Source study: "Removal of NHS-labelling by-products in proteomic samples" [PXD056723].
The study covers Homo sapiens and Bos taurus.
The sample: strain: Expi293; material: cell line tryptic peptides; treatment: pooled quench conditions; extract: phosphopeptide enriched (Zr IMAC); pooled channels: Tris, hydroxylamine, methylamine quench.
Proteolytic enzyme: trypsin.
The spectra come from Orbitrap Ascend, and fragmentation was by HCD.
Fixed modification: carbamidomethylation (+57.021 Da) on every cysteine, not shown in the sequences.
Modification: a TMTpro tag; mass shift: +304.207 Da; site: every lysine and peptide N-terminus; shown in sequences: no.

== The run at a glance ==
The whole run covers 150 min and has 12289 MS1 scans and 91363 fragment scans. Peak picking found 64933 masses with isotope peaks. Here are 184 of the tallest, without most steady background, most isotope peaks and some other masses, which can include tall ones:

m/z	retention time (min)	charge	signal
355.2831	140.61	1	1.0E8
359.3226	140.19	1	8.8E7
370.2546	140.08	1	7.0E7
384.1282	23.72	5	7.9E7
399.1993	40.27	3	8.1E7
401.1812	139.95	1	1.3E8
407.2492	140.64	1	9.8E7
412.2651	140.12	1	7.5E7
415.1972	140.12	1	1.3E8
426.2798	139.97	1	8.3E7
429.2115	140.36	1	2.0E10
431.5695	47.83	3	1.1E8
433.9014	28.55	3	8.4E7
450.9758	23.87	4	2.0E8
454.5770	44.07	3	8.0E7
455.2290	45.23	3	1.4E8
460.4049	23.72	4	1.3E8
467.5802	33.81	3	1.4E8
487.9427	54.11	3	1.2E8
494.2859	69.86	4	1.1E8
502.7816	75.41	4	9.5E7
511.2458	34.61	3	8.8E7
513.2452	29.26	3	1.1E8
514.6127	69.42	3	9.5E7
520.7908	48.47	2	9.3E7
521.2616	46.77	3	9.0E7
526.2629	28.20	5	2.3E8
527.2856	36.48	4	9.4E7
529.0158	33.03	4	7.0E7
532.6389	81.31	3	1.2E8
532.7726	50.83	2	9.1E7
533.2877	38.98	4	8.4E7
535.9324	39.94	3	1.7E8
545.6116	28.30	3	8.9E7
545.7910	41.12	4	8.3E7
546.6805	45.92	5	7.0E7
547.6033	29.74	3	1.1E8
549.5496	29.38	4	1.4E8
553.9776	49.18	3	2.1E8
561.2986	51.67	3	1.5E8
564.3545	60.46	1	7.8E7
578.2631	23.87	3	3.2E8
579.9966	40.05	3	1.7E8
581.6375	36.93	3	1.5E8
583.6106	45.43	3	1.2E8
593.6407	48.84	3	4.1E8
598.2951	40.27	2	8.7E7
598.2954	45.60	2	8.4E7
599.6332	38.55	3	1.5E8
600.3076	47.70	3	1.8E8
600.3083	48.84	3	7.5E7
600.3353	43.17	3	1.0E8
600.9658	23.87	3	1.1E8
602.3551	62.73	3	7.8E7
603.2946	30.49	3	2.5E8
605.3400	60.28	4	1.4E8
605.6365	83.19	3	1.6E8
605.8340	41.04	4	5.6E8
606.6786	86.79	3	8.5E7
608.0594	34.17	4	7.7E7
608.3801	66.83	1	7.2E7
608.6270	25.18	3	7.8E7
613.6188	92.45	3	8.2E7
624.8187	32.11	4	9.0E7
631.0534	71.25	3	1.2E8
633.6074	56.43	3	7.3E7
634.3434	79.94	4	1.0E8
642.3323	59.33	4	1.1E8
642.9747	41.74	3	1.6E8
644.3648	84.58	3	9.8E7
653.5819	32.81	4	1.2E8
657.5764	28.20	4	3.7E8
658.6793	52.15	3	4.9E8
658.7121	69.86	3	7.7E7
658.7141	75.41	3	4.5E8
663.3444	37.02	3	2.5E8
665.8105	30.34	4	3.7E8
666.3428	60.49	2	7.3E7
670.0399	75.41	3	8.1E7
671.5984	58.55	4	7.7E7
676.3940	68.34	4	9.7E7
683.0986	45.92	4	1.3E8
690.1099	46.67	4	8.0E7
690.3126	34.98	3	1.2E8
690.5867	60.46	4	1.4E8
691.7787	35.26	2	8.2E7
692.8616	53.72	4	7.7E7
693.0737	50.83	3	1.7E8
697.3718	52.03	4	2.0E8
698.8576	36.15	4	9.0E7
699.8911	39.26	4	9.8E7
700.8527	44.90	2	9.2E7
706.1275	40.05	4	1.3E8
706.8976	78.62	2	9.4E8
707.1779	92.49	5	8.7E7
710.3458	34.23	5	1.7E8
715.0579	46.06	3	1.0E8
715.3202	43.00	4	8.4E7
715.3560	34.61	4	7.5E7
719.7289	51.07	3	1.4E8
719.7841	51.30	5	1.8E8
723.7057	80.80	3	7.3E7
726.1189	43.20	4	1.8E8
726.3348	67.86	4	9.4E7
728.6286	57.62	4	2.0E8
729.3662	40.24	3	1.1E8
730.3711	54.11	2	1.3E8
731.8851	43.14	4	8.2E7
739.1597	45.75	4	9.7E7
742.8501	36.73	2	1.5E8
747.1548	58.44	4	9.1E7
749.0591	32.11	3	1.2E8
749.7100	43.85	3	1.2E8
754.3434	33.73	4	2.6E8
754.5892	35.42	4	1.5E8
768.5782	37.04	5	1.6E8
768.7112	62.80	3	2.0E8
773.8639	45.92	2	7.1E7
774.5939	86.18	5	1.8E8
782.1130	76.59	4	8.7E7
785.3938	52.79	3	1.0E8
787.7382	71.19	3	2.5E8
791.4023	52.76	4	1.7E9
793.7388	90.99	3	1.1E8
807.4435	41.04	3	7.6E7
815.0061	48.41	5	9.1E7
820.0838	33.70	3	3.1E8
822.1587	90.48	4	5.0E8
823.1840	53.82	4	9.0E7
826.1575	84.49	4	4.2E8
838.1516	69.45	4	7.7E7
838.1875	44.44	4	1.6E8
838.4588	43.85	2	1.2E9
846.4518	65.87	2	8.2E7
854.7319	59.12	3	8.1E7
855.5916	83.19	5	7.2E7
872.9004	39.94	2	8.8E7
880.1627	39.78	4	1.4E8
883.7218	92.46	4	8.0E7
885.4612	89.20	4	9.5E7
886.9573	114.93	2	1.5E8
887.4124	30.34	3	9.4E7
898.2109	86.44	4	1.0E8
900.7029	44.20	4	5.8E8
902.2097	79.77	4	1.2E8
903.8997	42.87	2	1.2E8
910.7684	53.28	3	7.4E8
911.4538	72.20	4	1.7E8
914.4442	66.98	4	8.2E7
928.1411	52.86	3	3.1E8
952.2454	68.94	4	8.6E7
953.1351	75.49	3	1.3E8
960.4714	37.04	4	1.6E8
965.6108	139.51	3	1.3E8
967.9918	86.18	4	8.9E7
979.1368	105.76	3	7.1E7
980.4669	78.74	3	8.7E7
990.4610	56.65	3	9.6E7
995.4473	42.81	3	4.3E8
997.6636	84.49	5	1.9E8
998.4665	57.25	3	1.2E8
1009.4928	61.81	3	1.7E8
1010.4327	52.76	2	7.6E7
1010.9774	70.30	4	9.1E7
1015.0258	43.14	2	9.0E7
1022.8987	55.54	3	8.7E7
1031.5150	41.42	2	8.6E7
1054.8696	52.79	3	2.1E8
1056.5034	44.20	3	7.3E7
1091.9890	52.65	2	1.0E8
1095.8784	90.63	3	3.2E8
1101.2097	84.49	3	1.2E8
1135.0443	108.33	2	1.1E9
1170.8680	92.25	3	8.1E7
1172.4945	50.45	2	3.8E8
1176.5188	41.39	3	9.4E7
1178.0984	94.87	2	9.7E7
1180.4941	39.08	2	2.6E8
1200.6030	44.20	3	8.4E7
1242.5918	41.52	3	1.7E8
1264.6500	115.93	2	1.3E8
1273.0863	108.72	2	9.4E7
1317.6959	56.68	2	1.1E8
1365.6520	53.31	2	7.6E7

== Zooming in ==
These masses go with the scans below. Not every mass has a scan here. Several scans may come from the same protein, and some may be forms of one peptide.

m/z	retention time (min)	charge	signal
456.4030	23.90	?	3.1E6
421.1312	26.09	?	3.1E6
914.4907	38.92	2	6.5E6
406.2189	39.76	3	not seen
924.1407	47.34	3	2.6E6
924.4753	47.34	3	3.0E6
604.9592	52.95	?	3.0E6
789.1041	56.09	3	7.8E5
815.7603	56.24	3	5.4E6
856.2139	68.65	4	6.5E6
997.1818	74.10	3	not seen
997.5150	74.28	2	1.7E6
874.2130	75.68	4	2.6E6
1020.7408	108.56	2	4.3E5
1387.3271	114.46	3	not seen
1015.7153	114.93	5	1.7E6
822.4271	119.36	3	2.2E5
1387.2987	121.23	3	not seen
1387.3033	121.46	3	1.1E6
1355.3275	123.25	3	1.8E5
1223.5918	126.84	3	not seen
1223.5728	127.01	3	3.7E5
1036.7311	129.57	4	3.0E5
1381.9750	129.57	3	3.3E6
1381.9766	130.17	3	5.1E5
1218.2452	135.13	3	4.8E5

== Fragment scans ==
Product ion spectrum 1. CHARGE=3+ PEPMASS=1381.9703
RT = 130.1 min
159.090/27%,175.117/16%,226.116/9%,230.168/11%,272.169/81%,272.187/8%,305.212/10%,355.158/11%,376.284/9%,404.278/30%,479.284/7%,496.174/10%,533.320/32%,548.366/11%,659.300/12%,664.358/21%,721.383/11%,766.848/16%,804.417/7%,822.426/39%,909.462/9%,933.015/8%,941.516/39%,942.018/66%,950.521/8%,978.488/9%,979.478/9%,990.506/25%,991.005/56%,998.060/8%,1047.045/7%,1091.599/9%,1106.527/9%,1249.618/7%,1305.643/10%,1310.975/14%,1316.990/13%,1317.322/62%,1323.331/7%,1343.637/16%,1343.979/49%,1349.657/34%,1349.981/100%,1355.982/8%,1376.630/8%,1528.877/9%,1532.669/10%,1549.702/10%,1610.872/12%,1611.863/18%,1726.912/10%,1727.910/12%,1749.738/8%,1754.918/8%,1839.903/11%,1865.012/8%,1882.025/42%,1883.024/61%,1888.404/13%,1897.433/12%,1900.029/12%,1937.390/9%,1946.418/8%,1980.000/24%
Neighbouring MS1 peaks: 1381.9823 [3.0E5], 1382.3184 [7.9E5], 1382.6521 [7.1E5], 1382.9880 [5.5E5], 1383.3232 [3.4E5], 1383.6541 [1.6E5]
What each peak is:
y1 175.117
y2 272.169
y12 1754.918
y14 1980.000
y14++ 990.506
y15++ 1047.045
b1 404.278
b2 533.320
b3 664.358
b4 721.383
b5 822.426
b6 909.462
b11 1532.669
y14-H3PO4 1882.025
y14-H3PO4++ 941.516
y15-H3PO4++ 998.060
b5-H2O 804.417
b7-H3PO4 978.488
b8-H3PO4 1106.527
b12-H3PO4 1549.702
a1 376.284
int PQE 355.158
immonium W 159.090
cleaved tag 305.212
y14-H3PO4++ isotope 942.018
y14++ isotope 991.005
y14-H3PO4 isotope 1883.024
Top hit: VEMGTSS(ph)QNDVDMSWIPQETLNQINKAS(ph)PR, 80%; alternatively VEMGTS(ph)SQNDVDMSWIPQETLNQINKAS(ph)PR, 10%; alternatively VEMGTSSQNDVDMS(ph)WIPQETLNQINKAS(ph)PR, 5%
The peaks do not settle the modification site.
Protein: Translocon-associated protein subunit alpha (SSR1, P43307)

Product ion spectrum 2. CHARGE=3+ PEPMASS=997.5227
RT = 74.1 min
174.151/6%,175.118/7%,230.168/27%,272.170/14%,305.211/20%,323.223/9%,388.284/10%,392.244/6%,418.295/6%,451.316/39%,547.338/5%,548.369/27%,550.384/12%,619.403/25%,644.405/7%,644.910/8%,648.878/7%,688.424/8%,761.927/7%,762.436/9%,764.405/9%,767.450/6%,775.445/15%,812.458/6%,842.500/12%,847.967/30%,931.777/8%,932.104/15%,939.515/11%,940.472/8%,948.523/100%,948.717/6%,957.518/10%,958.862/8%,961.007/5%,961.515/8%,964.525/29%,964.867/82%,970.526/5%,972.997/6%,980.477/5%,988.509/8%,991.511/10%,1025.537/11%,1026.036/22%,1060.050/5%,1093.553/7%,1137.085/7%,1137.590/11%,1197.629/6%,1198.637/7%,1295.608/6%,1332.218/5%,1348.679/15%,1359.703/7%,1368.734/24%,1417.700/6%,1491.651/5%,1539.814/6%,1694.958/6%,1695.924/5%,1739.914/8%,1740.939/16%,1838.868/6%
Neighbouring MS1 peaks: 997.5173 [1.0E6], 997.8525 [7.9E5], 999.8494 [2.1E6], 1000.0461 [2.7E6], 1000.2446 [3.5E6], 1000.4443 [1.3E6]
What each peak is:
y1 451.316
y3 619.403
y6 940.472
y9 1295.608
b1 418.295
b2 547.338
b4 775.445
b6 961.515
b8++ 761.927
b9++ 812.458
b10++ 847.967
b12++ 961.007
b13++ 1025.537
y4-H3PO4 688.424
y6-H3PO4 842.500
y9-H3PO4 1197.629
b16-H3PO4++ 1137.085
prec-H3PO4+++ 964.525
prec-NH3+++ 991.511
cleaved tag 305.211
prec-H3PO4+++ isotope 964.867
b13++ isotope 1026.036
b16-H3PO4++ isotope 1137.590
y9-H3PO4 isotope 1198.637
Top hit: LELDGEKETAPEEPGS(ph)PAK at M+1, 98%
Protein: Beta-adducin (ADD2, P35612)

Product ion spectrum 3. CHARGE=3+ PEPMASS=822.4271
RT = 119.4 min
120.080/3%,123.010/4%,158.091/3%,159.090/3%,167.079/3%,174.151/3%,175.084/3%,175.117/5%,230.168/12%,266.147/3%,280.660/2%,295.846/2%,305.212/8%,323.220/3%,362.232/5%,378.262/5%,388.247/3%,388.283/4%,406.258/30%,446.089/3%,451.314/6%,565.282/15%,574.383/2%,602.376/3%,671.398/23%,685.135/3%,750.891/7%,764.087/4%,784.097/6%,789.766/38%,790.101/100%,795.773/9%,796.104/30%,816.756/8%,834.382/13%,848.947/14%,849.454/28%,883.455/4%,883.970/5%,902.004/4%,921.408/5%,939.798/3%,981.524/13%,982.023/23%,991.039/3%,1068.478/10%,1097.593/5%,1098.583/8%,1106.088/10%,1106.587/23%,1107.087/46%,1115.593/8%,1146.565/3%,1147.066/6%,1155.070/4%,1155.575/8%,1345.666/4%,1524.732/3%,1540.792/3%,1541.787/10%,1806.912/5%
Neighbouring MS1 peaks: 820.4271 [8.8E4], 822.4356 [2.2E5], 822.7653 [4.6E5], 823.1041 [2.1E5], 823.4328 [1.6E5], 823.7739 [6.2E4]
What each peak is:
y1 175.117
y4 565.282
y7 834.382
y8 921.408
y9 1068.478
y10++ 750.891
y12++ 848.947
b1 406.258
b3 602.376
y1-NH3 158.091
y13-H3PO4++ 883.455
y15-H3PO4++ 981.524
b4-H3PO4 671.398
b12-H3PO4++ 902.004
a1 378.262
a3 574.383
prec-H3PO4+++ 789.766
prec-NH3+++ 816.756
immonium F 120.080
immonium W 159.090
cleaved tag 305.212
prec-H3PO4+++ isotope 790.101
y12++ isotope 849.454
y15-H3PO4++ isotope 982.023
Top hit: TPVS(ph)PVKFSPGDFWGR, 99%
Protein: Ribosomal protein S6 kinase beta-1 (RPS6KB1, P23443)

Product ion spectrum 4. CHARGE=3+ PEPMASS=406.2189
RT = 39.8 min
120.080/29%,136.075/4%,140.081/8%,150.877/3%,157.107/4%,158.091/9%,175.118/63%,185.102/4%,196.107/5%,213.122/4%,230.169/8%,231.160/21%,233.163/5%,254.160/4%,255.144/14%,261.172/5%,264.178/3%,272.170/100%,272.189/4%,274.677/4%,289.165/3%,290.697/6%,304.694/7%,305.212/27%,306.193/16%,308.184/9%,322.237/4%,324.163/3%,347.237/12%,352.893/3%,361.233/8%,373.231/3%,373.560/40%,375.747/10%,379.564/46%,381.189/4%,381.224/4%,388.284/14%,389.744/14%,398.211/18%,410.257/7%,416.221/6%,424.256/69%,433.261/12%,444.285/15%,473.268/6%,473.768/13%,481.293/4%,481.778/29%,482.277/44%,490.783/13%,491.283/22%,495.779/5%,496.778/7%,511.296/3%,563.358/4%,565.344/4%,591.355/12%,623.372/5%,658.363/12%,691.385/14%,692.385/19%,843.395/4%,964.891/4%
What each peak is:
y1 175.118
y2 272.170
b1++ 231.160
b2++ 304.694
b3++ 361.233
b4++ 389.744
y1-H2O 157.107
y1-NH3 158.091
y2-H2O 254.160
y2-NH3 255.144
y4-H3PO4 398.211
y5-H3PO4 511.296
y6-H3PO4 658.363
b2-NH3 591.355
b5-H3PO4++ 424.256
prec-H3PO4+++ 373.560
immonium F 120.080
cleaved tag 305.212
Top hit: RFIGS(ph)PR, 99%
Protein: Ribosomal protein S6 kinase beta-1 (RPS6KB1, P23443)

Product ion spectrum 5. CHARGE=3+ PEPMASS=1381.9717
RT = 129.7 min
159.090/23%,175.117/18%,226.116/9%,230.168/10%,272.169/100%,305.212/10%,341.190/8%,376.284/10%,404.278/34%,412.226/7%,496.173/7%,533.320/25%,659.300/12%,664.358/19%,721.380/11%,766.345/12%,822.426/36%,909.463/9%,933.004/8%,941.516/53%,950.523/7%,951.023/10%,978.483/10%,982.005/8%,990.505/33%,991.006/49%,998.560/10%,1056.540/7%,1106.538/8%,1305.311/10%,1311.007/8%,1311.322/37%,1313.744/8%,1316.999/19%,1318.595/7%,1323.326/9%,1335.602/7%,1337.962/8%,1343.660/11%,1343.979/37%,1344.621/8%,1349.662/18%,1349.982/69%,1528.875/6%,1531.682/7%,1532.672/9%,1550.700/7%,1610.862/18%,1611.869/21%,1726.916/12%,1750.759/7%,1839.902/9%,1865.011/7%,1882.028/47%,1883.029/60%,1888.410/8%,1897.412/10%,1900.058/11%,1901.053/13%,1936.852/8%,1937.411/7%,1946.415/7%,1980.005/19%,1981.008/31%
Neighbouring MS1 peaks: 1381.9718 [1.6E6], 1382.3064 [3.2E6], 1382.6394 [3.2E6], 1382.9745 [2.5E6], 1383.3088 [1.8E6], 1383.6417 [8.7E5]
What each peak is:
y1 175.117
y2 272.169
y6 1056.540
y14 1980.005
y14++ 990.505
b1 404.278
b2 533.320
b3 664.358
b4 721.380
b5 822.426
b6 909.463
y3-H3PO4 341.190
y4-H3PO4 412.226
y9-H3PO4 1313.744
y14-H3PO4 1882.028
y14-H3PO4++ 941.516
b7-H3PO4 978.483
b8-H3PO4 1106.538
b10-H3PO4 1335.602
a1 376.284
int PQ 226.116
immonium W 159.090
cleaved tag 305.212
y14++ isotope 991.006
y14-H3PO4 isotope 1883.029
y14 isotope 1981.008
Top hit: VEMGTSS(ph)QNDVDMSWIPQETLNQINKAS(ph)PR, 85%; alternatively VEMGTS(ph)SQNDVDMSWIPQETLNQINKAS(ph)PR, 10%
The peaks do not settle the modification site.
Protein: Translocon-associated protein subunit alpha (SSR1, P43307)

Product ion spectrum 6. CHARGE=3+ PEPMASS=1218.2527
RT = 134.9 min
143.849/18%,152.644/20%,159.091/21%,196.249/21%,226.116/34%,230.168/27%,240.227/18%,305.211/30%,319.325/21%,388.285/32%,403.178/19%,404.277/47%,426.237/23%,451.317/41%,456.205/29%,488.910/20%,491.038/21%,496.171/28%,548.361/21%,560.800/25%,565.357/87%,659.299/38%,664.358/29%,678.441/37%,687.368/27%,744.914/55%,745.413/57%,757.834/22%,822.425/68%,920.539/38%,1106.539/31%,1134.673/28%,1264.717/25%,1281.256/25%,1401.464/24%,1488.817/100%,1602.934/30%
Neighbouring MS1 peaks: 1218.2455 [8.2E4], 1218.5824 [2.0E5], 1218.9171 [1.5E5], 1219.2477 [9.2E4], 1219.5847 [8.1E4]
What each peak is:
y1 451.317
y2 565.357
y3 678.441
y5 920.539
y7 1134.673
y10 1488.817
y10++ 744.914
b1 404.277
b3 664.358
b5 822.425
b8-H3PO4 1106.539
int PQ 226.116
int PQET 456.205
immonium W 159.091
cleaved tag 305.211
y10++ isotope 745.413
Top hit: VEMGTSS(ph)QNDVDMSWIPQETLNQINK, 40%; alternatively VEMGTS(ph)SQNDVDMSWIPQETLNQINK, 35%; alternatively VEMGTSSQNDVDMS(ph)WIPQETLNQINK, 15%
The peaks do not settle the modification site.
Protein: Translocon-associated protein subunit alpha (SSR1, P43307)

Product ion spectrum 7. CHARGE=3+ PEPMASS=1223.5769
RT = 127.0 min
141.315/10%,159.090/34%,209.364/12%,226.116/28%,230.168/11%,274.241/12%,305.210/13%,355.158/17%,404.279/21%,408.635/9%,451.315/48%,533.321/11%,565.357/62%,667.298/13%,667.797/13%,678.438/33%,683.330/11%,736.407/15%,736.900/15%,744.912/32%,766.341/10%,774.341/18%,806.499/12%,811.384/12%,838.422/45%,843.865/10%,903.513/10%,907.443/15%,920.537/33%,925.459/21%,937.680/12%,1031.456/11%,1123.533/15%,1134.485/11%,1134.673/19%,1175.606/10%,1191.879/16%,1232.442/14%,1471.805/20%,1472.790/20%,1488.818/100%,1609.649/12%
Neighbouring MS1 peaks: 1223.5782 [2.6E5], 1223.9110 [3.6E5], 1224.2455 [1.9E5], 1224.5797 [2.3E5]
What each peak is:
y1 451.315
y2 565.357
y3 678.438
y4 806.499
y5 920.537
y7 1134.673
y10 1488.818
y10++ 744.912
b1 404.279
b2 533.321
b5 838.422
b6 925.459
y5-NH3 903.513
y10-NH3 1471.805
y10-NH3++ 736.407
b6-H2O 907.443
int PQ 226.116
int PQE 355.158
int PQETLN 683.330
immonium W 159.090
cleaved tag 305.210
Top hit: VEM(ox)GTSS(ph)QNDVDMSWIPQETLNQINK, 50%; alternatively VEM(ox)GTSSQNDVDMS(ph)WIPQETLNQINK, 30%; alternatively VEM(ox)GTS(ph)SQNDVDMSWIPQETLNQINK, 5%
The peaks do not settle the modification site.
Protein: Translocon-associated protein subunit alpha (SSR1, P43307)

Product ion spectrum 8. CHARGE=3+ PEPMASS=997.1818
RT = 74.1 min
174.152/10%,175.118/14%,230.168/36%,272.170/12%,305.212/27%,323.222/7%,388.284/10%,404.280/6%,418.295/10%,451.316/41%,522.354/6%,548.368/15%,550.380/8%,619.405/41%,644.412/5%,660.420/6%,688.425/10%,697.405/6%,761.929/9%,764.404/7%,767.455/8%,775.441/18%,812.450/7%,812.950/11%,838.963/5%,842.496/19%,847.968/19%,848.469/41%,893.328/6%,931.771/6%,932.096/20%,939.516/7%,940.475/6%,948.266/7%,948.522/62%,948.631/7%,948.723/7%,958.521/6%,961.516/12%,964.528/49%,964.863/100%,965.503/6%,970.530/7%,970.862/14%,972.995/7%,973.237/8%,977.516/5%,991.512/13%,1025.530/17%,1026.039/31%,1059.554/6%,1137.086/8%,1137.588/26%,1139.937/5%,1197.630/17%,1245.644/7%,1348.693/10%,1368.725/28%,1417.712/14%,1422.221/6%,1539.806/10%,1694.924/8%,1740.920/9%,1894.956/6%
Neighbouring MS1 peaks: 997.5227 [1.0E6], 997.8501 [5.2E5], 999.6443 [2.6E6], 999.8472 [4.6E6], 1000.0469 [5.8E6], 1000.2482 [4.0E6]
What each peak is:
y1 451.316
y2 522.354
y3 619.405
y6 940.475
b1 418.295
b3 660.420
b4 775.441
b6 961.516
b7++ 697.405
b8++ 761.929
b9++ 812.450
b10 1694.924
b10++ 847.968
b13++ 1025.530
y4-H3PO4 688.425
y6-H3PO4 842.496
y9-H3PO4 1197.630
b10-H2O++ 838.963
b16-H3PO4++ 1137.086
prec-H3PO4+++ 964.528
prec-NH3+++ 991.512
cleaved tag 305.212
b9++ isotope 812.950
prec-H3PO4+++ isotope 964.863
b13++ isotope 1026.039
Top hit: LELDGEKETAPEEPGS(ph)PAK, 99%
Protein: Beta-adducin (ADD2, P35612)

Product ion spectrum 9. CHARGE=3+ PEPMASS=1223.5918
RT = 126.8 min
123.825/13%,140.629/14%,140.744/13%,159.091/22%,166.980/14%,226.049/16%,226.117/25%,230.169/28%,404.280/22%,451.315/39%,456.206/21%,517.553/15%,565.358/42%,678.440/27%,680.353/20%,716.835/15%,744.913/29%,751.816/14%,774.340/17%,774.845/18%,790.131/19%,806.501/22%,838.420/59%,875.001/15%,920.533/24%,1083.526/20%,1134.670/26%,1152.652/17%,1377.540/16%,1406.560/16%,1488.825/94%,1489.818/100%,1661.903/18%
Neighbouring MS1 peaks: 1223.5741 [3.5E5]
What each peak is:
y1 451.315
y2 565.358
y3 678.440
y4 806.501
y5 920.533
y7 1134.670
y10 1488.825
y10++ 744.913
b1 404.280
b3 680.353
b5 838.420
int PQ 226.117
int PQET 456.206
immonium W 159.091
y10 isotope 1489.818
Top hit: VEM(ox)GTS(ph)SQNDVDMSWIPQETLNQINK, 35%; alternatively VEM(ox)GTSS(ph)QNDVDMSWIPQETLNQINK, 35%; alternatively VEM(ox)GTSSQNDVDMS(ph)WIPQETLNQINK, 15%
The peaks do not settle the modification site.
Protein: Translocon-associated protein subunit alpha (SSR1, P43307)

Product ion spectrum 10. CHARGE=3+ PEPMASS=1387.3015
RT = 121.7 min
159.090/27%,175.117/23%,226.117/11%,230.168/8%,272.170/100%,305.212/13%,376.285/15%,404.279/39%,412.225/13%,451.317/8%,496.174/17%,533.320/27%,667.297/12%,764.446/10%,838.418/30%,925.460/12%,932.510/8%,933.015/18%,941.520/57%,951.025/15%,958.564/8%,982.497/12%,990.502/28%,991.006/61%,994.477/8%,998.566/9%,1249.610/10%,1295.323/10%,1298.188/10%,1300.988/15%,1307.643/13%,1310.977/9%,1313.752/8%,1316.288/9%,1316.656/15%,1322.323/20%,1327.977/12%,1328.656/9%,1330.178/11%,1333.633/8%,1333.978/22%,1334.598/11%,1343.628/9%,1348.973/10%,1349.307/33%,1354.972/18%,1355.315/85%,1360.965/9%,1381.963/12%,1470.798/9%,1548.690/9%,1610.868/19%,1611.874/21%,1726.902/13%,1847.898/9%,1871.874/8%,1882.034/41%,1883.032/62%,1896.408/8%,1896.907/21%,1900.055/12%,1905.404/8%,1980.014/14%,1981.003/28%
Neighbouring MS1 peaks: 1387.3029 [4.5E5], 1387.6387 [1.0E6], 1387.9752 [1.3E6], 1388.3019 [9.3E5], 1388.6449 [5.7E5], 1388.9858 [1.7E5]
Against scan 5, this peptide measures about 15.99 Da heavier. The peaks in common include that scan's b1, b2, y1, y2, y14 and y14++. Moved by the same mass: that scan's b5 to 838.418, b6 to 925.460.
What each peak is:
y1 175.117
y2 272.170
y14 1980.014
y14++ 990.502
b1 404.279
b2 533.320
b5 838.418
b6 925.460
y4-H3PO4 412.225
y6-H3PO4 958.564
y9-H3PO4 1313.752
y11-H3PO4++ 764.446
y14-H3PO4 1882.034
y14-H3PO4++ 941.520
b7-H3PO4 994.477
a1 376.285
immonium W 159.090
cleaved tag 305.212
y14++ isotope 991.006
y14-H3PO4 isotope 1883.032
y14 isotope 1981.003
Top hit: VEM(ox)GTSS(ph)QNDVDMSWIPQETLNQINKAS(ph)PR, 70%; alternatively VEM(ox)GTSSQNDVDMS(ph)WIPQETLNQINKAS(ph)PR, 10%; alternatively VEM(ox)GTS(ph)SQNDVDMSWIPQETLNQINKAS(ph)PR, 10%
The peaks do not settle the modification site.
Protein: Translocon-associated protein subunit alpha (SSR1, P43307)

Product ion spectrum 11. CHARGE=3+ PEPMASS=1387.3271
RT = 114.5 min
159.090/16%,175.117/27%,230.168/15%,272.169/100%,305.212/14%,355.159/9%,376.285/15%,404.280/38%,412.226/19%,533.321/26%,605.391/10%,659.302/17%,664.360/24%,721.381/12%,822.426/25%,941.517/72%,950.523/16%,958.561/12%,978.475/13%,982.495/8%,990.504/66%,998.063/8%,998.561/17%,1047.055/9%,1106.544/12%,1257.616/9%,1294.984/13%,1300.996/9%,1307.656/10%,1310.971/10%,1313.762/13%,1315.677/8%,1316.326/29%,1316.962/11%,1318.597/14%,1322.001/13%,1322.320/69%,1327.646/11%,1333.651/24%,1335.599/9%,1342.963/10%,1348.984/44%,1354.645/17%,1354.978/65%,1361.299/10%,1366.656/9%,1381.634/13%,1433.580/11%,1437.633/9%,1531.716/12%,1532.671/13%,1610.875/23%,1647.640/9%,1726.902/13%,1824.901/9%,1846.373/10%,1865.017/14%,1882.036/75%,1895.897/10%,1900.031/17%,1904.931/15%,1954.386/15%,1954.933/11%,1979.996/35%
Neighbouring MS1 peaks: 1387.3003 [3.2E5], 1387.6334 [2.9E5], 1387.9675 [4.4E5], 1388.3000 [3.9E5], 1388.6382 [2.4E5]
Against scan 5, the neutral mass is about 16.07 Da heavier. Shared peaks include scan 5's b2, b3, b4, b5, y1, y2, y14 and y14++.
What each peak is:
y1 175.117
y2 272.169
y14 1979.996
y14++ 990.504
y15++ 1047.055
b1 404.280
b2 533.321
b3 664.360
b4 721.381
b5 822.426
b10 1433.580
y4-H3PO4 412.226
y6-H3PO4 958.561
y14-H3PO4 1882.036
y14-H3PO4++ 941.517
y15-H3PO4++ 998.063
b7-H3PO4 978.475
b8-H3PO4 1106.544
b10-H3PO4 1335.599
b28-H3PO4++ 1895.897
a1 376.285
prec-H3PO4+++ 1354.645
prec-NH3+++ 1381.634
int PQE 355.159
immonium W 159.090
cleaved tag 305.212
y15-H3PO4++ isotope 998.561
prec-H3PO4+++ isotope 1354.978
Top hit: VEMGTS(ph)SQNDVDM(ox)SWIPQETLNQINKAS(ph)PR, 50%; alternatively VEMGTSS(ph)QNDVDM(ox)SWIPQETLNQINKAS(ph)PR, 40%
The peaks do not settle the modification site.
Protein: Translocon-associated protein subunit alpha (SSR1, P43307)

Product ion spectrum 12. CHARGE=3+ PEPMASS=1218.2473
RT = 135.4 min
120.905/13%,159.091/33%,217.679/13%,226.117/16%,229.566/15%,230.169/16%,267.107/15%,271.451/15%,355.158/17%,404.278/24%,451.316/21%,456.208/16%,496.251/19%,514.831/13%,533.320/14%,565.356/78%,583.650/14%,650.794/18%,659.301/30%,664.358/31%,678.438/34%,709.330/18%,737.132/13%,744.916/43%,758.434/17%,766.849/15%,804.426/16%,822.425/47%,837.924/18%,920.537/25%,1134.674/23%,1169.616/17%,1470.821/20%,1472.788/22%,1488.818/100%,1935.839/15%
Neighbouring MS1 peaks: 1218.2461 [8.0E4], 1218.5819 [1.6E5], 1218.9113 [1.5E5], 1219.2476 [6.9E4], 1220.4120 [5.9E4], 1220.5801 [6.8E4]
What each peak is:
y1 451.316
y2 565.356
y3 678.438
y5 920.537
y7 1134.674
y10 1488.818
y10++ 744.916
b1 404.278
b2 533.320
b3 664.358
b5 822.425
int PQ 226.117
int PQE 355.158
immonium W 159.091
Top hit: VEMGTSS(ph)QNDVDMSWIPQETLNQINK, 35%; alternatively VEMGTS(ph)SQNDVDMSWIPQETLNQINK, 35%; alternatively VEMGTSSQNDVDMS(ph)WIPQETLNQINK, 20%
The peaks do not settle the modification site.
Protein: Translocon-associated protein subunit alpha (SSR1, P43307)

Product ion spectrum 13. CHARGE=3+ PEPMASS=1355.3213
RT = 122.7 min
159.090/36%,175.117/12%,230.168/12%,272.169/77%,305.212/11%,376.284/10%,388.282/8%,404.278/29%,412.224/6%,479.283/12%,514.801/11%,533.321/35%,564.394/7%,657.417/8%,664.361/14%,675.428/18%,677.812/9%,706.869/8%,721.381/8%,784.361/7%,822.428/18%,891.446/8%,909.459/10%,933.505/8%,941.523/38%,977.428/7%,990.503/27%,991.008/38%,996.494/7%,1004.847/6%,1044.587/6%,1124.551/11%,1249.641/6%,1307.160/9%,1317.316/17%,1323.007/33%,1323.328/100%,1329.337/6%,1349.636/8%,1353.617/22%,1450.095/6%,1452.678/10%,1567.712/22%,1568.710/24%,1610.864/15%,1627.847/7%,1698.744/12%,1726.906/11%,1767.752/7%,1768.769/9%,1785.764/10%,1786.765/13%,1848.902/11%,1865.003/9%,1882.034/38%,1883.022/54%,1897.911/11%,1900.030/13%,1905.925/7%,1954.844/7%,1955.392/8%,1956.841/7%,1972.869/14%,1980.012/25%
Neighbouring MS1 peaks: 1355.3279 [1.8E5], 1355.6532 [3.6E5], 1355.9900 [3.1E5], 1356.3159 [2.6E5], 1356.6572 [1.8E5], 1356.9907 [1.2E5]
Compared with scan 5, the neutral mass is about 79.95 Da lighter. The peaks in common include scan 5's b3, b4, b5, b6, y1, y2, y14 and y14++.
What each peak is:
y1 175.117
y2 272.169
y14 1980.012
y14++ 990.503
b1 404.278
b2 533.321
b3 664.361
b4 721.381
b5 822.428
b6 909.459
b7 996.494
b8 1124.551
b10 1353.617
b11 1452.678
b12 1567.712
b13 1698.744
b14 1785.764
y4-H3PO4 412.224
y14-H3PO4 1882.034
y14-H3PO4++ 941.523
b6-H2O 891.446
b14-NH3 1768.769
b15-NH3 1954.844
a1 376.284
prec-NH3+++ 1349.636
immonium W 159.090
cleaved tag 305.212
y14++ isotope 991.008
b12 isotope 1568.710
b14 isotope 1786.765
y14-H3PO4 isotope 1883.022
Top hit: VEMGTSSQNDVDMSWIPQETLNQINKAS(ph)PR, 98%
Protein: Translocon-associated protein subunit alpha (SSR1, P43307)

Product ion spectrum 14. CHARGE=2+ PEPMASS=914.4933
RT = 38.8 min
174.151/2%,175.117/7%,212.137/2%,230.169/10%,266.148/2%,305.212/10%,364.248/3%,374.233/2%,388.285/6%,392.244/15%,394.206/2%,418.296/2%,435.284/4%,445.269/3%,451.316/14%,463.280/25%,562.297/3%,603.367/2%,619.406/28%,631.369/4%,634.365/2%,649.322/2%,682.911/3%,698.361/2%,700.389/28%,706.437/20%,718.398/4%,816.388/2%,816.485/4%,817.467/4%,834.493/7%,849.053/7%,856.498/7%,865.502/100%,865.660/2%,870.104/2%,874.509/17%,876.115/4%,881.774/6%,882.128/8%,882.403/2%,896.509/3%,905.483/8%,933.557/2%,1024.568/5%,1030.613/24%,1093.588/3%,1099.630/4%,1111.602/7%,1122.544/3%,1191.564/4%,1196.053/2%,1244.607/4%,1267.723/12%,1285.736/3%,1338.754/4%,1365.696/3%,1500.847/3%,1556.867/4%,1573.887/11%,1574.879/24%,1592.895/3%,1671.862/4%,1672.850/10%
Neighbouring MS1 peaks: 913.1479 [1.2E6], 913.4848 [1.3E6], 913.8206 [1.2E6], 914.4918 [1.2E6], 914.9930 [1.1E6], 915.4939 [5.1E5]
What each peak is:
y1 451.316
y3 619.406
y4 706.437
y5 834.493
y6 933.557
y7 1030.613
y10 1365.696
b1 392.244
b2 463.280
b4 631.369
b8 1122.544
y5-H2O 816.485
y5-NH3 817.467
y8-H3PO4 1099.630
y10-H3PO4 1267.723
y10-H3PO4++ 634.365
y11-H3PO4 1338.754
b2-H2O 445.269
b5-H3PO4 700.389
b7-H3PO4 896.509
b8-H3PO4 1024.568
b9-H3PO4 1111.602
b9-H2O 1191.564
a1 364.248
a2 435.284
prec-H3PO4++ 865.502
prec-H2O++ 905.483
cleaved tag 305.212
Top hit: SAPAS(ph)PVQSPAK, 99%
Protein: Beta-adducin (ADD2, P35612)

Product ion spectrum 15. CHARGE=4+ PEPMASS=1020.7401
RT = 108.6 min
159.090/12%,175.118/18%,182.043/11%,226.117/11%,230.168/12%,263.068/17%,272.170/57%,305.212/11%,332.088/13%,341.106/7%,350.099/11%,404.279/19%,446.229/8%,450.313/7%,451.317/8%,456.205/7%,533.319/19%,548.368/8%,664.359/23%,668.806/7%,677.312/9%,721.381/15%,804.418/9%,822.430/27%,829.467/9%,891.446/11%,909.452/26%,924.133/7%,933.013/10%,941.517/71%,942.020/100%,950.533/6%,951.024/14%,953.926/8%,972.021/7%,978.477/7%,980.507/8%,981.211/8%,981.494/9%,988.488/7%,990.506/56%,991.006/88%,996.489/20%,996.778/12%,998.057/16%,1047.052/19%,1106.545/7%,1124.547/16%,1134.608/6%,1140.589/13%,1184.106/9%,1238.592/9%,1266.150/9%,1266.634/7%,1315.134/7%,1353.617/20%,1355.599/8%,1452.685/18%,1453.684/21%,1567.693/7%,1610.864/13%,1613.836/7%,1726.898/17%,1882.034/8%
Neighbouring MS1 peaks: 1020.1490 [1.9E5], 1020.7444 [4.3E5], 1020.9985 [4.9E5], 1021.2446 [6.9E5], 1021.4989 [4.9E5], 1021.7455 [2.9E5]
Relative to scan 13, the neutral mass is about 15.99 Da heavier. Shared peaks include that scan's b7, b8, b10, b11, b12, y1, y2 and y14++.
What each peak is:
y1 175.118
y2 272.170
y14++ 990.506
y15++ 1047.052
b1 404.279
b2 533.319
b3 664.359
b4 721.381
b5 822.430
b6 909.452
b7 996.489
b8 1124.547
b9 1238.592
b10 1353.617
b11 1452.685
b12 1567.693
y14-H3PO4 1882.034
y14-H3PO4++ 941.517
y14-H2O++ 981.494
y15-H3PO4++ 998.057
y17-H3PO4++ 1134.608
b5-H2O 804.418
b6-H2O 891.446
b7-H2O 978.477
b8-H2O 1106.545
int PQ 226.117
int DM(ox) 263.068
int DM(ox)S-H2O 332.088
int DM(ox)S 350.099
int PQET 456.205
immonium W 159.090
cleaved tag 305.212
y14-H3PO4++ isotope 942.020
y14++ isotope 991.006
b11 isotope 1453.684
Top hit: VEMGTSSQNDVDM(ox)SWIPQETLNQINKAS(ph)PR, 95%
Protein: Translocon-associated protein subunit alpha (SSR1, P43307)

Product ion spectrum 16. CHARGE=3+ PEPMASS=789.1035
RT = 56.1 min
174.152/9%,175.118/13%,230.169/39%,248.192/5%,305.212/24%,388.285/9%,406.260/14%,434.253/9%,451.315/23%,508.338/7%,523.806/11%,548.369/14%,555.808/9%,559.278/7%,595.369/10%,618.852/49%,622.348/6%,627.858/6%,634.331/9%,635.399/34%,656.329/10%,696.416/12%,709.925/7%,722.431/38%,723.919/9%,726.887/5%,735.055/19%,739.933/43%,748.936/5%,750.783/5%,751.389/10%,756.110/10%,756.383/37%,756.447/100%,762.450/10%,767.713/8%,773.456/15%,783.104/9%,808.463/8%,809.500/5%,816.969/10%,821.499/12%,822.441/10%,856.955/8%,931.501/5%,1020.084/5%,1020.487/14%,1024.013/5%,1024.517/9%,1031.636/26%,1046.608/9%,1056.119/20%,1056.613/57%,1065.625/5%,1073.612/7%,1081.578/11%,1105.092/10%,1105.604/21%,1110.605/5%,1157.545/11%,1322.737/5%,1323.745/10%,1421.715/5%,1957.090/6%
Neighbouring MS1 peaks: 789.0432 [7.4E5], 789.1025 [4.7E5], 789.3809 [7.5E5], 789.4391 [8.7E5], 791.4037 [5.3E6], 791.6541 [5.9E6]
What each peak is:
y1 451.315
y3 635.399
y4 722.431
y5 821.499
y7 1031.636
b1 434.253
b3 634.331
b9++ 822.441
b6-H3PO4++ 618.852
b8-H3PO4++ 723.919
b9-H3PO4++ 773.456
b10-H3PO4++ 816.969
b10-H2O++ 856.955
a1 406.260
prec-H3PO4+++ 756.447
prec-H2O+++ 783.104
cleaved tag 305.212
Top hit: EAETKS(ph)PLVSPSK, 90%; alternatively EAET(ph)KSPLVSPSK, 5%
The peaks do not settle the modification site.
Protein: Beta-adducin (ADD2, P35612)

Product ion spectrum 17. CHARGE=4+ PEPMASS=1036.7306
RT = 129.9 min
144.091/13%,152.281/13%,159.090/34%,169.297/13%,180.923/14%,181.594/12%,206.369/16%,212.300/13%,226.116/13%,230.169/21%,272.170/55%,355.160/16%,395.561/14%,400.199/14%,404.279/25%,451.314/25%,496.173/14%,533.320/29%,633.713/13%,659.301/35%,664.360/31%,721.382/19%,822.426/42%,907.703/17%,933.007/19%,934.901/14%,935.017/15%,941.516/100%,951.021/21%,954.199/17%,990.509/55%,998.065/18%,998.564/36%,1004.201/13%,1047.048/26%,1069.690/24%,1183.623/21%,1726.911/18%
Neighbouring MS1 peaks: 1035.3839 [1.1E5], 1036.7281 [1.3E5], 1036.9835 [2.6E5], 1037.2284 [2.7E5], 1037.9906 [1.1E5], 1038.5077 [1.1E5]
What each peak is:
y2 272.170
y14++ 990.509
y15++ 1047.048
b1 404.279
b2 533.320
b3 664.360
b4 721.382
b5 822.426
y14-H3PO4++ 941.516
y15-H3PO4++ 998.065
int PQ 226.116
int PQE 355.160
immonium W 159.090
y15-H3PO4++ isotope 998.564
Top hit: VEMGTSS(ph)QNDVDMSWIPQETLNQINKAS(ph)PR, 40%; alternatively VEMGTS(ph)SQNDVDMSWIPQETLNQINKAS(ph)PR, 30%; alternatively VEMGTSSQNDVDMS(ph)WIPQETLNQINKAS(ph)PR, 15%; alternatively another sequence or form, 15%
The peaks do not settle the modification site.
Protein: Translocon-associated protein subunit alpha (SSR1, P43307)

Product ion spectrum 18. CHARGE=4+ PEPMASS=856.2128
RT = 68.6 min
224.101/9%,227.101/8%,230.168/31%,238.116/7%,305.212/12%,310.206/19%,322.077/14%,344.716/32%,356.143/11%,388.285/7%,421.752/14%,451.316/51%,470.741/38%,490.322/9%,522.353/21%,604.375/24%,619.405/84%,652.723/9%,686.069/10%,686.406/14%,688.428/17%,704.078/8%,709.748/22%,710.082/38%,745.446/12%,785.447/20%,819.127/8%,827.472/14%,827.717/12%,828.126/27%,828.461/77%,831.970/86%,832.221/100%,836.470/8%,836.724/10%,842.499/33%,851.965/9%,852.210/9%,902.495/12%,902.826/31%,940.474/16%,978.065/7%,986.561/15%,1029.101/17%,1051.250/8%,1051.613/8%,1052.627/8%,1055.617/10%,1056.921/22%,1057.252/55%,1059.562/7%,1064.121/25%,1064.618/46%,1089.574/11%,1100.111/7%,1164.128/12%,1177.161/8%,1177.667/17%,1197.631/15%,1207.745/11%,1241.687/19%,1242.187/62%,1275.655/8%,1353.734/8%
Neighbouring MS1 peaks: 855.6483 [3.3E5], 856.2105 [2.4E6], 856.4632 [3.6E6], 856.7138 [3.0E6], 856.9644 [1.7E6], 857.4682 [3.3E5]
Relative to scan 8, this peptide measures about 432.30 Da heavier. Recurring here: scan 8's y1, y2, y3 and y6. Shifted by that mass, divided by the ion's charge: that scan's b4 to 1207.745 (b5 here), b10++ to 1064.121 (b11++ here), b13++ to 1241.687 (b14++ here).
What each peak is:
y1 451.316
y2 522.353
y3 619.405
y3++ 310.206
y6 940.474
y6++ 470.741
b3++ 490.322
b5 1207.745
b5++ 604.375
b10+++ 686.069
b11++ 1064.121
b11+++ 709.748
b13++ 1177.161
b14++ 1241.687
b14+++ 828.126
y4-H3PO4 688.428
y4-H3PO4++ 344.716
y5-H3PO4 745.446
y6-H3PO4 842.499
y6-H3PO4++ 421.752
y9-H3PO4 1197.631
int PGS(ph) 322.077
int PEE 356.143
cleaved tag 305.212
b10+++ isotope 686.406
b11+++ isotope 710.082
b11++ isotope 1064.618
b13++ isotope 1177.667
Top hit: KLELDGEKETAPEEPGS(ph)PAK, 99%
Protein: Beta-adducin (ADD2, P35612)

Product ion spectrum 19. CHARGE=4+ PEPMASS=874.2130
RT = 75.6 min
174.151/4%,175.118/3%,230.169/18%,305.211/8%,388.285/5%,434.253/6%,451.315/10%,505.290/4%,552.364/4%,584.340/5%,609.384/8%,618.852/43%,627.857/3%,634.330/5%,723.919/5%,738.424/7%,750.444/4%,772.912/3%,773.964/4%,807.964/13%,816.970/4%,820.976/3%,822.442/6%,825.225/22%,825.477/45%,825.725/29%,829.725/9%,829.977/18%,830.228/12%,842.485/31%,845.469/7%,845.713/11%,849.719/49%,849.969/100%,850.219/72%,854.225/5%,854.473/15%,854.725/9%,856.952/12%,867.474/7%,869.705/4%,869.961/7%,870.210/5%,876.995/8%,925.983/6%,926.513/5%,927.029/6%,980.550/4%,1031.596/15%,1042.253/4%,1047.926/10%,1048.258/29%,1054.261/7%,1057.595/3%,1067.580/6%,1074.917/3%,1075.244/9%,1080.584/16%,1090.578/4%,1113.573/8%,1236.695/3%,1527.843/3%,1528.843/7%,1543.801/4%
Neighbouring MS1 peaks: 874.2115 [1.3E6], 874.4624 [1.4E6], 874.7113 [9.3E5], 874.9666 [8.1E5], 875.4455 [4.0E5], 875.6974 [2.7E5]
Compared with scan 16, this peptide measures about 1128.53 Da heavier. Shared peaks include scan 16's b1, b3, b9++ and y1.
What each peak is:
y1 451.315
y2 552.364
y3 609.384
y4 738.424
y5 867.474
y6 980.550
y7 1067.580
y8++ 750.444
y10++ 842.485
y11++ 925.983
y14++ 1080.584
b1 434.253
b2 505.290
b3 634.330
b5++ 584.340
b8++ 772.912
b9++ 822.442
y11-H3PO4++ 876.995
y14-H3PO4++ 1031.596
b6-H3PO4 1236.695
b6-H3PO4++ 618.852
b8-H3PO4++ 723.919
b10-H3PO4++ 856.952
prec-H3PO4++++ 849.719
prec-H2O++++ 869.705
prec-NH3++++ 869.961
cleaved tag 305.211
prec-H3PO4++++ isotope 849.969
prec-H3PO4++++ 2nd isotope 850.219
prec-NH3++++ isotope 870.210
Top hit: EAETKS(ph)PLVS(ph)PSKSLEEGTK, 95%
Protein: Beta-adducin (ADD2, P35612)

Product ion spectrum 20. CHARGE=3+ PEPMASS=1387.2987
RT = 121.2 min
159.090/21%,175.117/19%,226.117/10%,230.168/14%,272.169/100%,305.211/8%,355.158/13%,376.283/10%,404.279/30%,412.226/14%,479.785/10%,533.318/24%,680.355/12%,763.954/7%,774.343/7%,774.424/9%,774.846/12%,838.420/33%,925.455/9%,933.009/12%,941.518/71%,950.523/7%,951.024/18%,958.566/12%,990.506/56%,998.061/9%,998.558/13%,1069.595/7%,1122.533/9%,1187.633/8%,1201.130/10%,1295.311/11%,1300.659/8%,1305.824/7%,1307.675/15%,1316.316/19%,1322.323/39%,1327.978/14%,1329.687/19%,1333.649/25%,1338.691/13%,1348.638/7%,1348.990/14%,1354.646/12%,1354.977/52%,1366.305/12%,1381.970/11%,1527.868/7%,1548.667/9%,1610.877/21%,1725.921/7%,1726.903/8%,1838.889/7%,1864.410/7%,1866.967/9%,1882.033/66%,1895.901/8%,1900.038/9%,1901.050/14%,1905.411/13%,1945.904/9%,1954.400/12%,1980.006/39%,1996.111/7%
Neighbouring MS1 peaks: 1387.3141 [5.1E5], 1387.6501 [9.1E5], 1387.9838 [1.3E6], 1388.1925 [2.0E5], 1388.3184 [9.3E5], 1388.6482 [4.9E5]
Against scan 15, the neutral mass is about 79.94 Da heavier. Recurring here: that scan's b1, b2, y1, y2 and y14++.
What each peak is:
y1 175.117
y2 272.169
y14 1980.006
y14++ 990.506
b1 404.279
b2 533.318
b3 680.355
b5 838.420
b6 925.455
y4-H3PO4 412.226
y6-H3PO4 958.566
y6-H3PO4++ 479.785
y11-H3PO4 1527.868
y14-H3PO4 1882.033
y14-H3PO4++ 941.518
y15-H3PO4++ 998.061
b5-CH4SO 774.424
b8-H3PO4 1122.533
a1 376.283
prec-H3PO4+++ 1354.646
int PQ 226.117
int PQE 355.158
immonium W 159.090
cleaved tag 305.211
y15-H3PO4++ isotope 998.558
prec-H3PO4+++ isotope 1354.977
Top hit: VEM(ox)GTSS(ph)QNDVDMSWIPQETLNQINKAS(ph)PR, 70%; alternatively VEM(ox)GTSSQNDVDMS(ph)WIPQETLNQINKAS(ph)PR, 15%; alternatively another sequence or form, 15%
The peaks do not settle the modification site.
Protein: Translocon-associated protein subunit alpha (SSR1, P43307)

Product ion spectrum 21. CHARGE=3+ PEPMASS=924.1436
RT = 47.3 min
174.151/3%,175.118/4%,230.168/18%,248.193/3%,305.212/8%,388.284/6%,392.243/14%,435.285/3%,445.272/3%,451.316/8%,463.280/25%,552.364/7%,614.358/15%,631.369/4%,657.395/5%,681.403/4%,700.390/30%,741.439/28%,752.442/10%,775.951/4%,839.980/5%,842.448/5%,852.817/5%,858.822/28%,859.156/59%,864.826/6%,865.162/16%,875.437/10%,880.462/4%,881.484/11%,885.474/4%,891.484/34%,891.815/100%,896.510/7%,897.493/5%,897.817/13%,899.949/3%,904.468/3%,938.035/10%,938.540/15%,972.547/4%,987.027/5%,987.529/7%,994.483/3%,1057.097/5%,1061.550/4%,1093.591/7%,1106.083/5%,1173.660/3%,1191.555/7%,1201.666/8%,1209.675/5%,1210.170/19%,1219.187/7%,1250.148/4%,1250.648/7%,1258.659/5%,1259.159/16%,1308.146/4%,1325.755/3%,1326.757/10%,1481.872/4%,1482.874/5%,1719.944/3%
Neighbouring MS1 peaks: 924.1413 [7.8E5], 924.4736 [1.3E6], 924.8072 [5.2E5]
Against scan 14, the neutral mass is about 942.44 Da heavier. Shared peaks include scan 14's b1, b2, b4 and y1.
What each peak is:
y1 451.316
y2 552.364
y3 681.403
y4 752.442
y5 881.484
y6++ 657.395
y8 1481.872
y8++ 741.439
y12++ 987.027
b1 392.243
b2 463.280
b4 631.369
b7 994.483
y9-H3PO4++ 775.951
y10-H3PO4++ 839.980
y12-H3PO4++ 938.035
b2-H2O 445.272
b5-H3PO4 700.390
b7-H3PO4 896.510
b9-H3PO4 1191.555
a2 435.285
prec-H3PO4+++ 891.484
cleaved tag 305.212
prec-H3PO4+++ isotope 891.815
y12-H3PO4++ isotope 938.540
y12++ isotope 987.529
y8 isotope 1482.874
Top hit: SAPAS(ph)PVQS(ph)PAKEAETK, 99%
Protein: Beta-adducin (ADD2, P35612)

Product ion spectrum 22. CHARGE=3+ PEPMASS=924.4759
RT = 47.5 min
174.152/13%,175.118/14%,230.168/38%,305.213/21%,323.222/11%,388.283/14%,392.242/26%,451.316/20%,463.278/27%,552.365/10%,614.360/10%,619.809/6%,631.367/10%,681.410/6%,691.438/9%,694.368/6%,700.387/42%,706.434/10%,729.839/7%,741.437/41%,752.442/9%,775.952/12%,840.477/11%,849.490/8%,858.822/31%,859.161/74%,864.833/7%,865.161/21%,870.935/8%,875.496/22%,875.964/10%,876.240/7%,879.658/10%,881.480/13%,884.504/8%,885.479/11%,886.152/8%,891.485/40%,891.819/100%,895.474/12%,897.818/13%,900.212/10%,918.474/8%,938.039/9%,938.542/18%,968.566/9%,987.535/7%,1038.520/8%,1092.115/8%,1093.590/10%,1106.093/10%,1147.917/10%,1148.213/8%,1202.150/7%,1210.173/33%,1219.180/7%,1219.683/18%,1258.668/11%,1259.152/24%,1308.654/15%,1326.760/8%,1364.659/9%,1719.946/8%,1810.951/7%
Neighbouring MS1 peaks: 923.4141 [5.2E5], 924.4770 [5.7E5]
What each peak is:
y1 451.316
y2 552.365
y3 681.410
y4 752.442
y5 881.480
y8++ 741.437
b1 392.242
b2 463.278
b4 631.367
y9-H3PO4++ 775.952
y12-H3PO4++ 938.039
b5-H3PO4 700.387
prec-H3PO4+++ 891.485
cleaved tag 305.213
prec-H3PO4+++ isotope 891.819
y12-H3PO4++ isotope 938.542
Top hit: SAPAS(ph)PVQS(ph)PAKEAETK at M+1, 98%
Protein: Beta-adducin (ADD2, P35612)

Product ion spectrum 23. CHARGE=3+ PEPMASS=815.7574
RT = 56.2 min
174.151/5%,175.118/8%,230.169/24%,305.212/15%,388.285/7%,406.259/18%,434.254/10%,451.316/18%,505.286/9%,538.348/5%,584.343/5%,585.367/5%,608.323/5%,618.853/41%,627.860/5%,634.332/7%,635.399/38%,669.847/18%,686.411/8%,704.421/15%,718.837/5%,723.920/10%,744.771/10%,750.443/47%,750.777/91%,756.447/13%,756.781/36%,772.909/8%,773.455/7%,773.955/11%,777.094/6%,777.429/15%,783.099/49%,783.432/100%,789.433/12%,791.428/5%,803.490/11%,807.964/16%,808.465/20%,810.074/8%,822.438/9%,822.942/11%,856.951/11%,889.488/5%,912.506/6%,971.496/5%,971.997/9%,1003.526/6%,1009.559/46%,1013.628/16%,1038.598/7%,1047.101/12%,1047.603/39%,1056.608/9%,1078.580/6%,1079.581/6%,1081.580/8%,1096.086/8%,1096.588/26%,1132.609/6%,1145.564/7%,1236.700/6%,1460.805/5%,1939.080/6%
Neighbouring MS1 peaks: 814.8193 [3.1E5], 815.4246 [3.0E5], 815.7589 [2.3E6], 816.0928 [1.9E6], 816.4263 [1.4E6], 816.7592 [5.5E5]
Compared with scan 16, the neutral mass is about 79.96 Da heavier. Recurring here: that scan's b1, b3, b9++, y1 and y3.
What each peak is:
y1 451.316
y2 538.348
y3 635.399
b1 434.254
b2 505.286
b3 634.332
b5++ 584.343
b8++ 772.909
b9++ 822.438
y4-H3PO4 704.421
y5-H3PO4 803.490
y7-H3PO4 1013.628
b6-H3PO4 1236.700
b6-H3PO4++ 618.853
b8-H3PO4++ 723.920
b9-H3PO4++ 773.455
b10-H3PO4++ 856.951
a1 406.259
prec-H3PO4+++ 783.099
cleaved tag 305.212
b9-H3PO4++ isotope 773.955
prec-H3PO4+++ isotope 783.432
b9++ isotope 822.942
Top hit: EAETKS(ph)PLVS(ph)PSK, 98%
Protein: Beta-adducin (ADD2, P35612)

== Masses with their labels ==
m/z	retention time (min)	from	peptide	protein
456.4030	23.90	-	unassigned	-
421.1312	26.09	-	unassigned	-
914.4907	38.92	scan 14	SAPAS(ph)PVQSPAK	ADD2
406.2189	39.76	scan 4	RFIGS(ph)PR	RPS6KB1
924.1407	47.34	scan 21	SAPAS(ph)PVQS(ph)PAKEAETK	ADD2
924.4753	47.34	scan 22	SAPAS(ph)PVQS(ph)PAKEAETK at M+1	ADD2
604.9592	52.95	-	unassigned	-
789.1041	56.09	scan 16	EAETKS(ph)PLVSPSK (site uncertain)	ADD2
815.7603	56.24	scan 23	EAETKS(ph)PLVS(ph)PSK	ADD2
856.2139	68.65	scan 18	KLELDGEKETAPEEPGS(ph)PAK	ADD2
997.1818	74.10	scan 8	LELDGEKETAPEEPGS(ph)PAK	ADD2
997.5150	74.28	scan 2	LELDGEKETAPEEPGS(ph)PAK at M+1	ADD2
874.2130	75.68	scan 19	EAETKS(ph)PLVS(ph)PSKSLEEGTK	ADD2
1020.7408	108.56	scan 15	VEMGTSSQNDVDM(ox)SWIPQETLNQINKAS(ph)PR	SSR1
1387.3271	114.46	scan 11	VEMGTS(ph)SQNDVDM(ox)SWIPQETLNQINKAS(ph)PR (site uncertain)	SSR1
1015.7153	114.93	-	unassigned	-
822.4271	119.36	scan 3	TPVS(ph)PVKFSPGDFWGR	RPS6KB1
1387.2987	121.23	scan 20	VEM(ox)GTSS(ph)QNDVDMSWIPQETLNQINKAS(ph)PR (site uncertain)	SSR1
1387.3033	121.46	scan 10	VEM(ox)GTSS(ph)QNDVDMSWIPQETLNQINKAS(ph)PR (site uncertain)	SSR1
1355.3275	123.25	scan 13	VEMGTSSQNDVDMSWIPQETLNQINKAS(ph)PR	SSR1
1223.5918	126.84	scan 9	VEM(ox)GTS(ph)SQNDVDMSWIPQETLNQINK (site uncertain)	SSR1
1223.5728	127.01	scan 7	VEM(ox)GTSS(ph)QNDVDMSWIPQETLNQINK (site uncertain)	SSR1
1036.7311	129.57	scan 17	VEMGTSS(ph)QNDVDMSWIPQETLNQINKAS(ph)PR (site uncertain)	SSR1
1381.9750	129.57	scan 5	VEMGTSS(ph)QNDVDMSWIPQETLNQINKAS(ph)PR (site uncertain)	SSR1
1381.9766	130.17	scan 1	VEMGTSS(ph)QNDVDMSWIPQETLNQINKAS(ph)PR (site uncertain)	SSR1
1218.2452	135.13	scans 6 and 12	VEMGTSS(ph)QNDVDMSWIPQETLNQINK (site uncertain)	SSR1

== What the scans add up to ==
- Scans 1, 5, 6, 7, 9, 10, 11, 12, 13, 15, 17 and 20: 2 peptides of Translocon-associated protein subunit alpha (SSR1, P43307). These scans cover residues 241-270 of its 286 residues.
- Scans 2, 8, 14, 16, 18, 19, 21, 22 and 23: 6 peptides of Beta-adducin (ADD2, P35612). These scans cover residues 576-627 of its 726 residues.
- Scans 3 and 4: 2 peptides of Ribosomal protein S6 kinase beta-1 (RPS6KB1, P23443). These scans cover residues 437-459 of its 525 residues.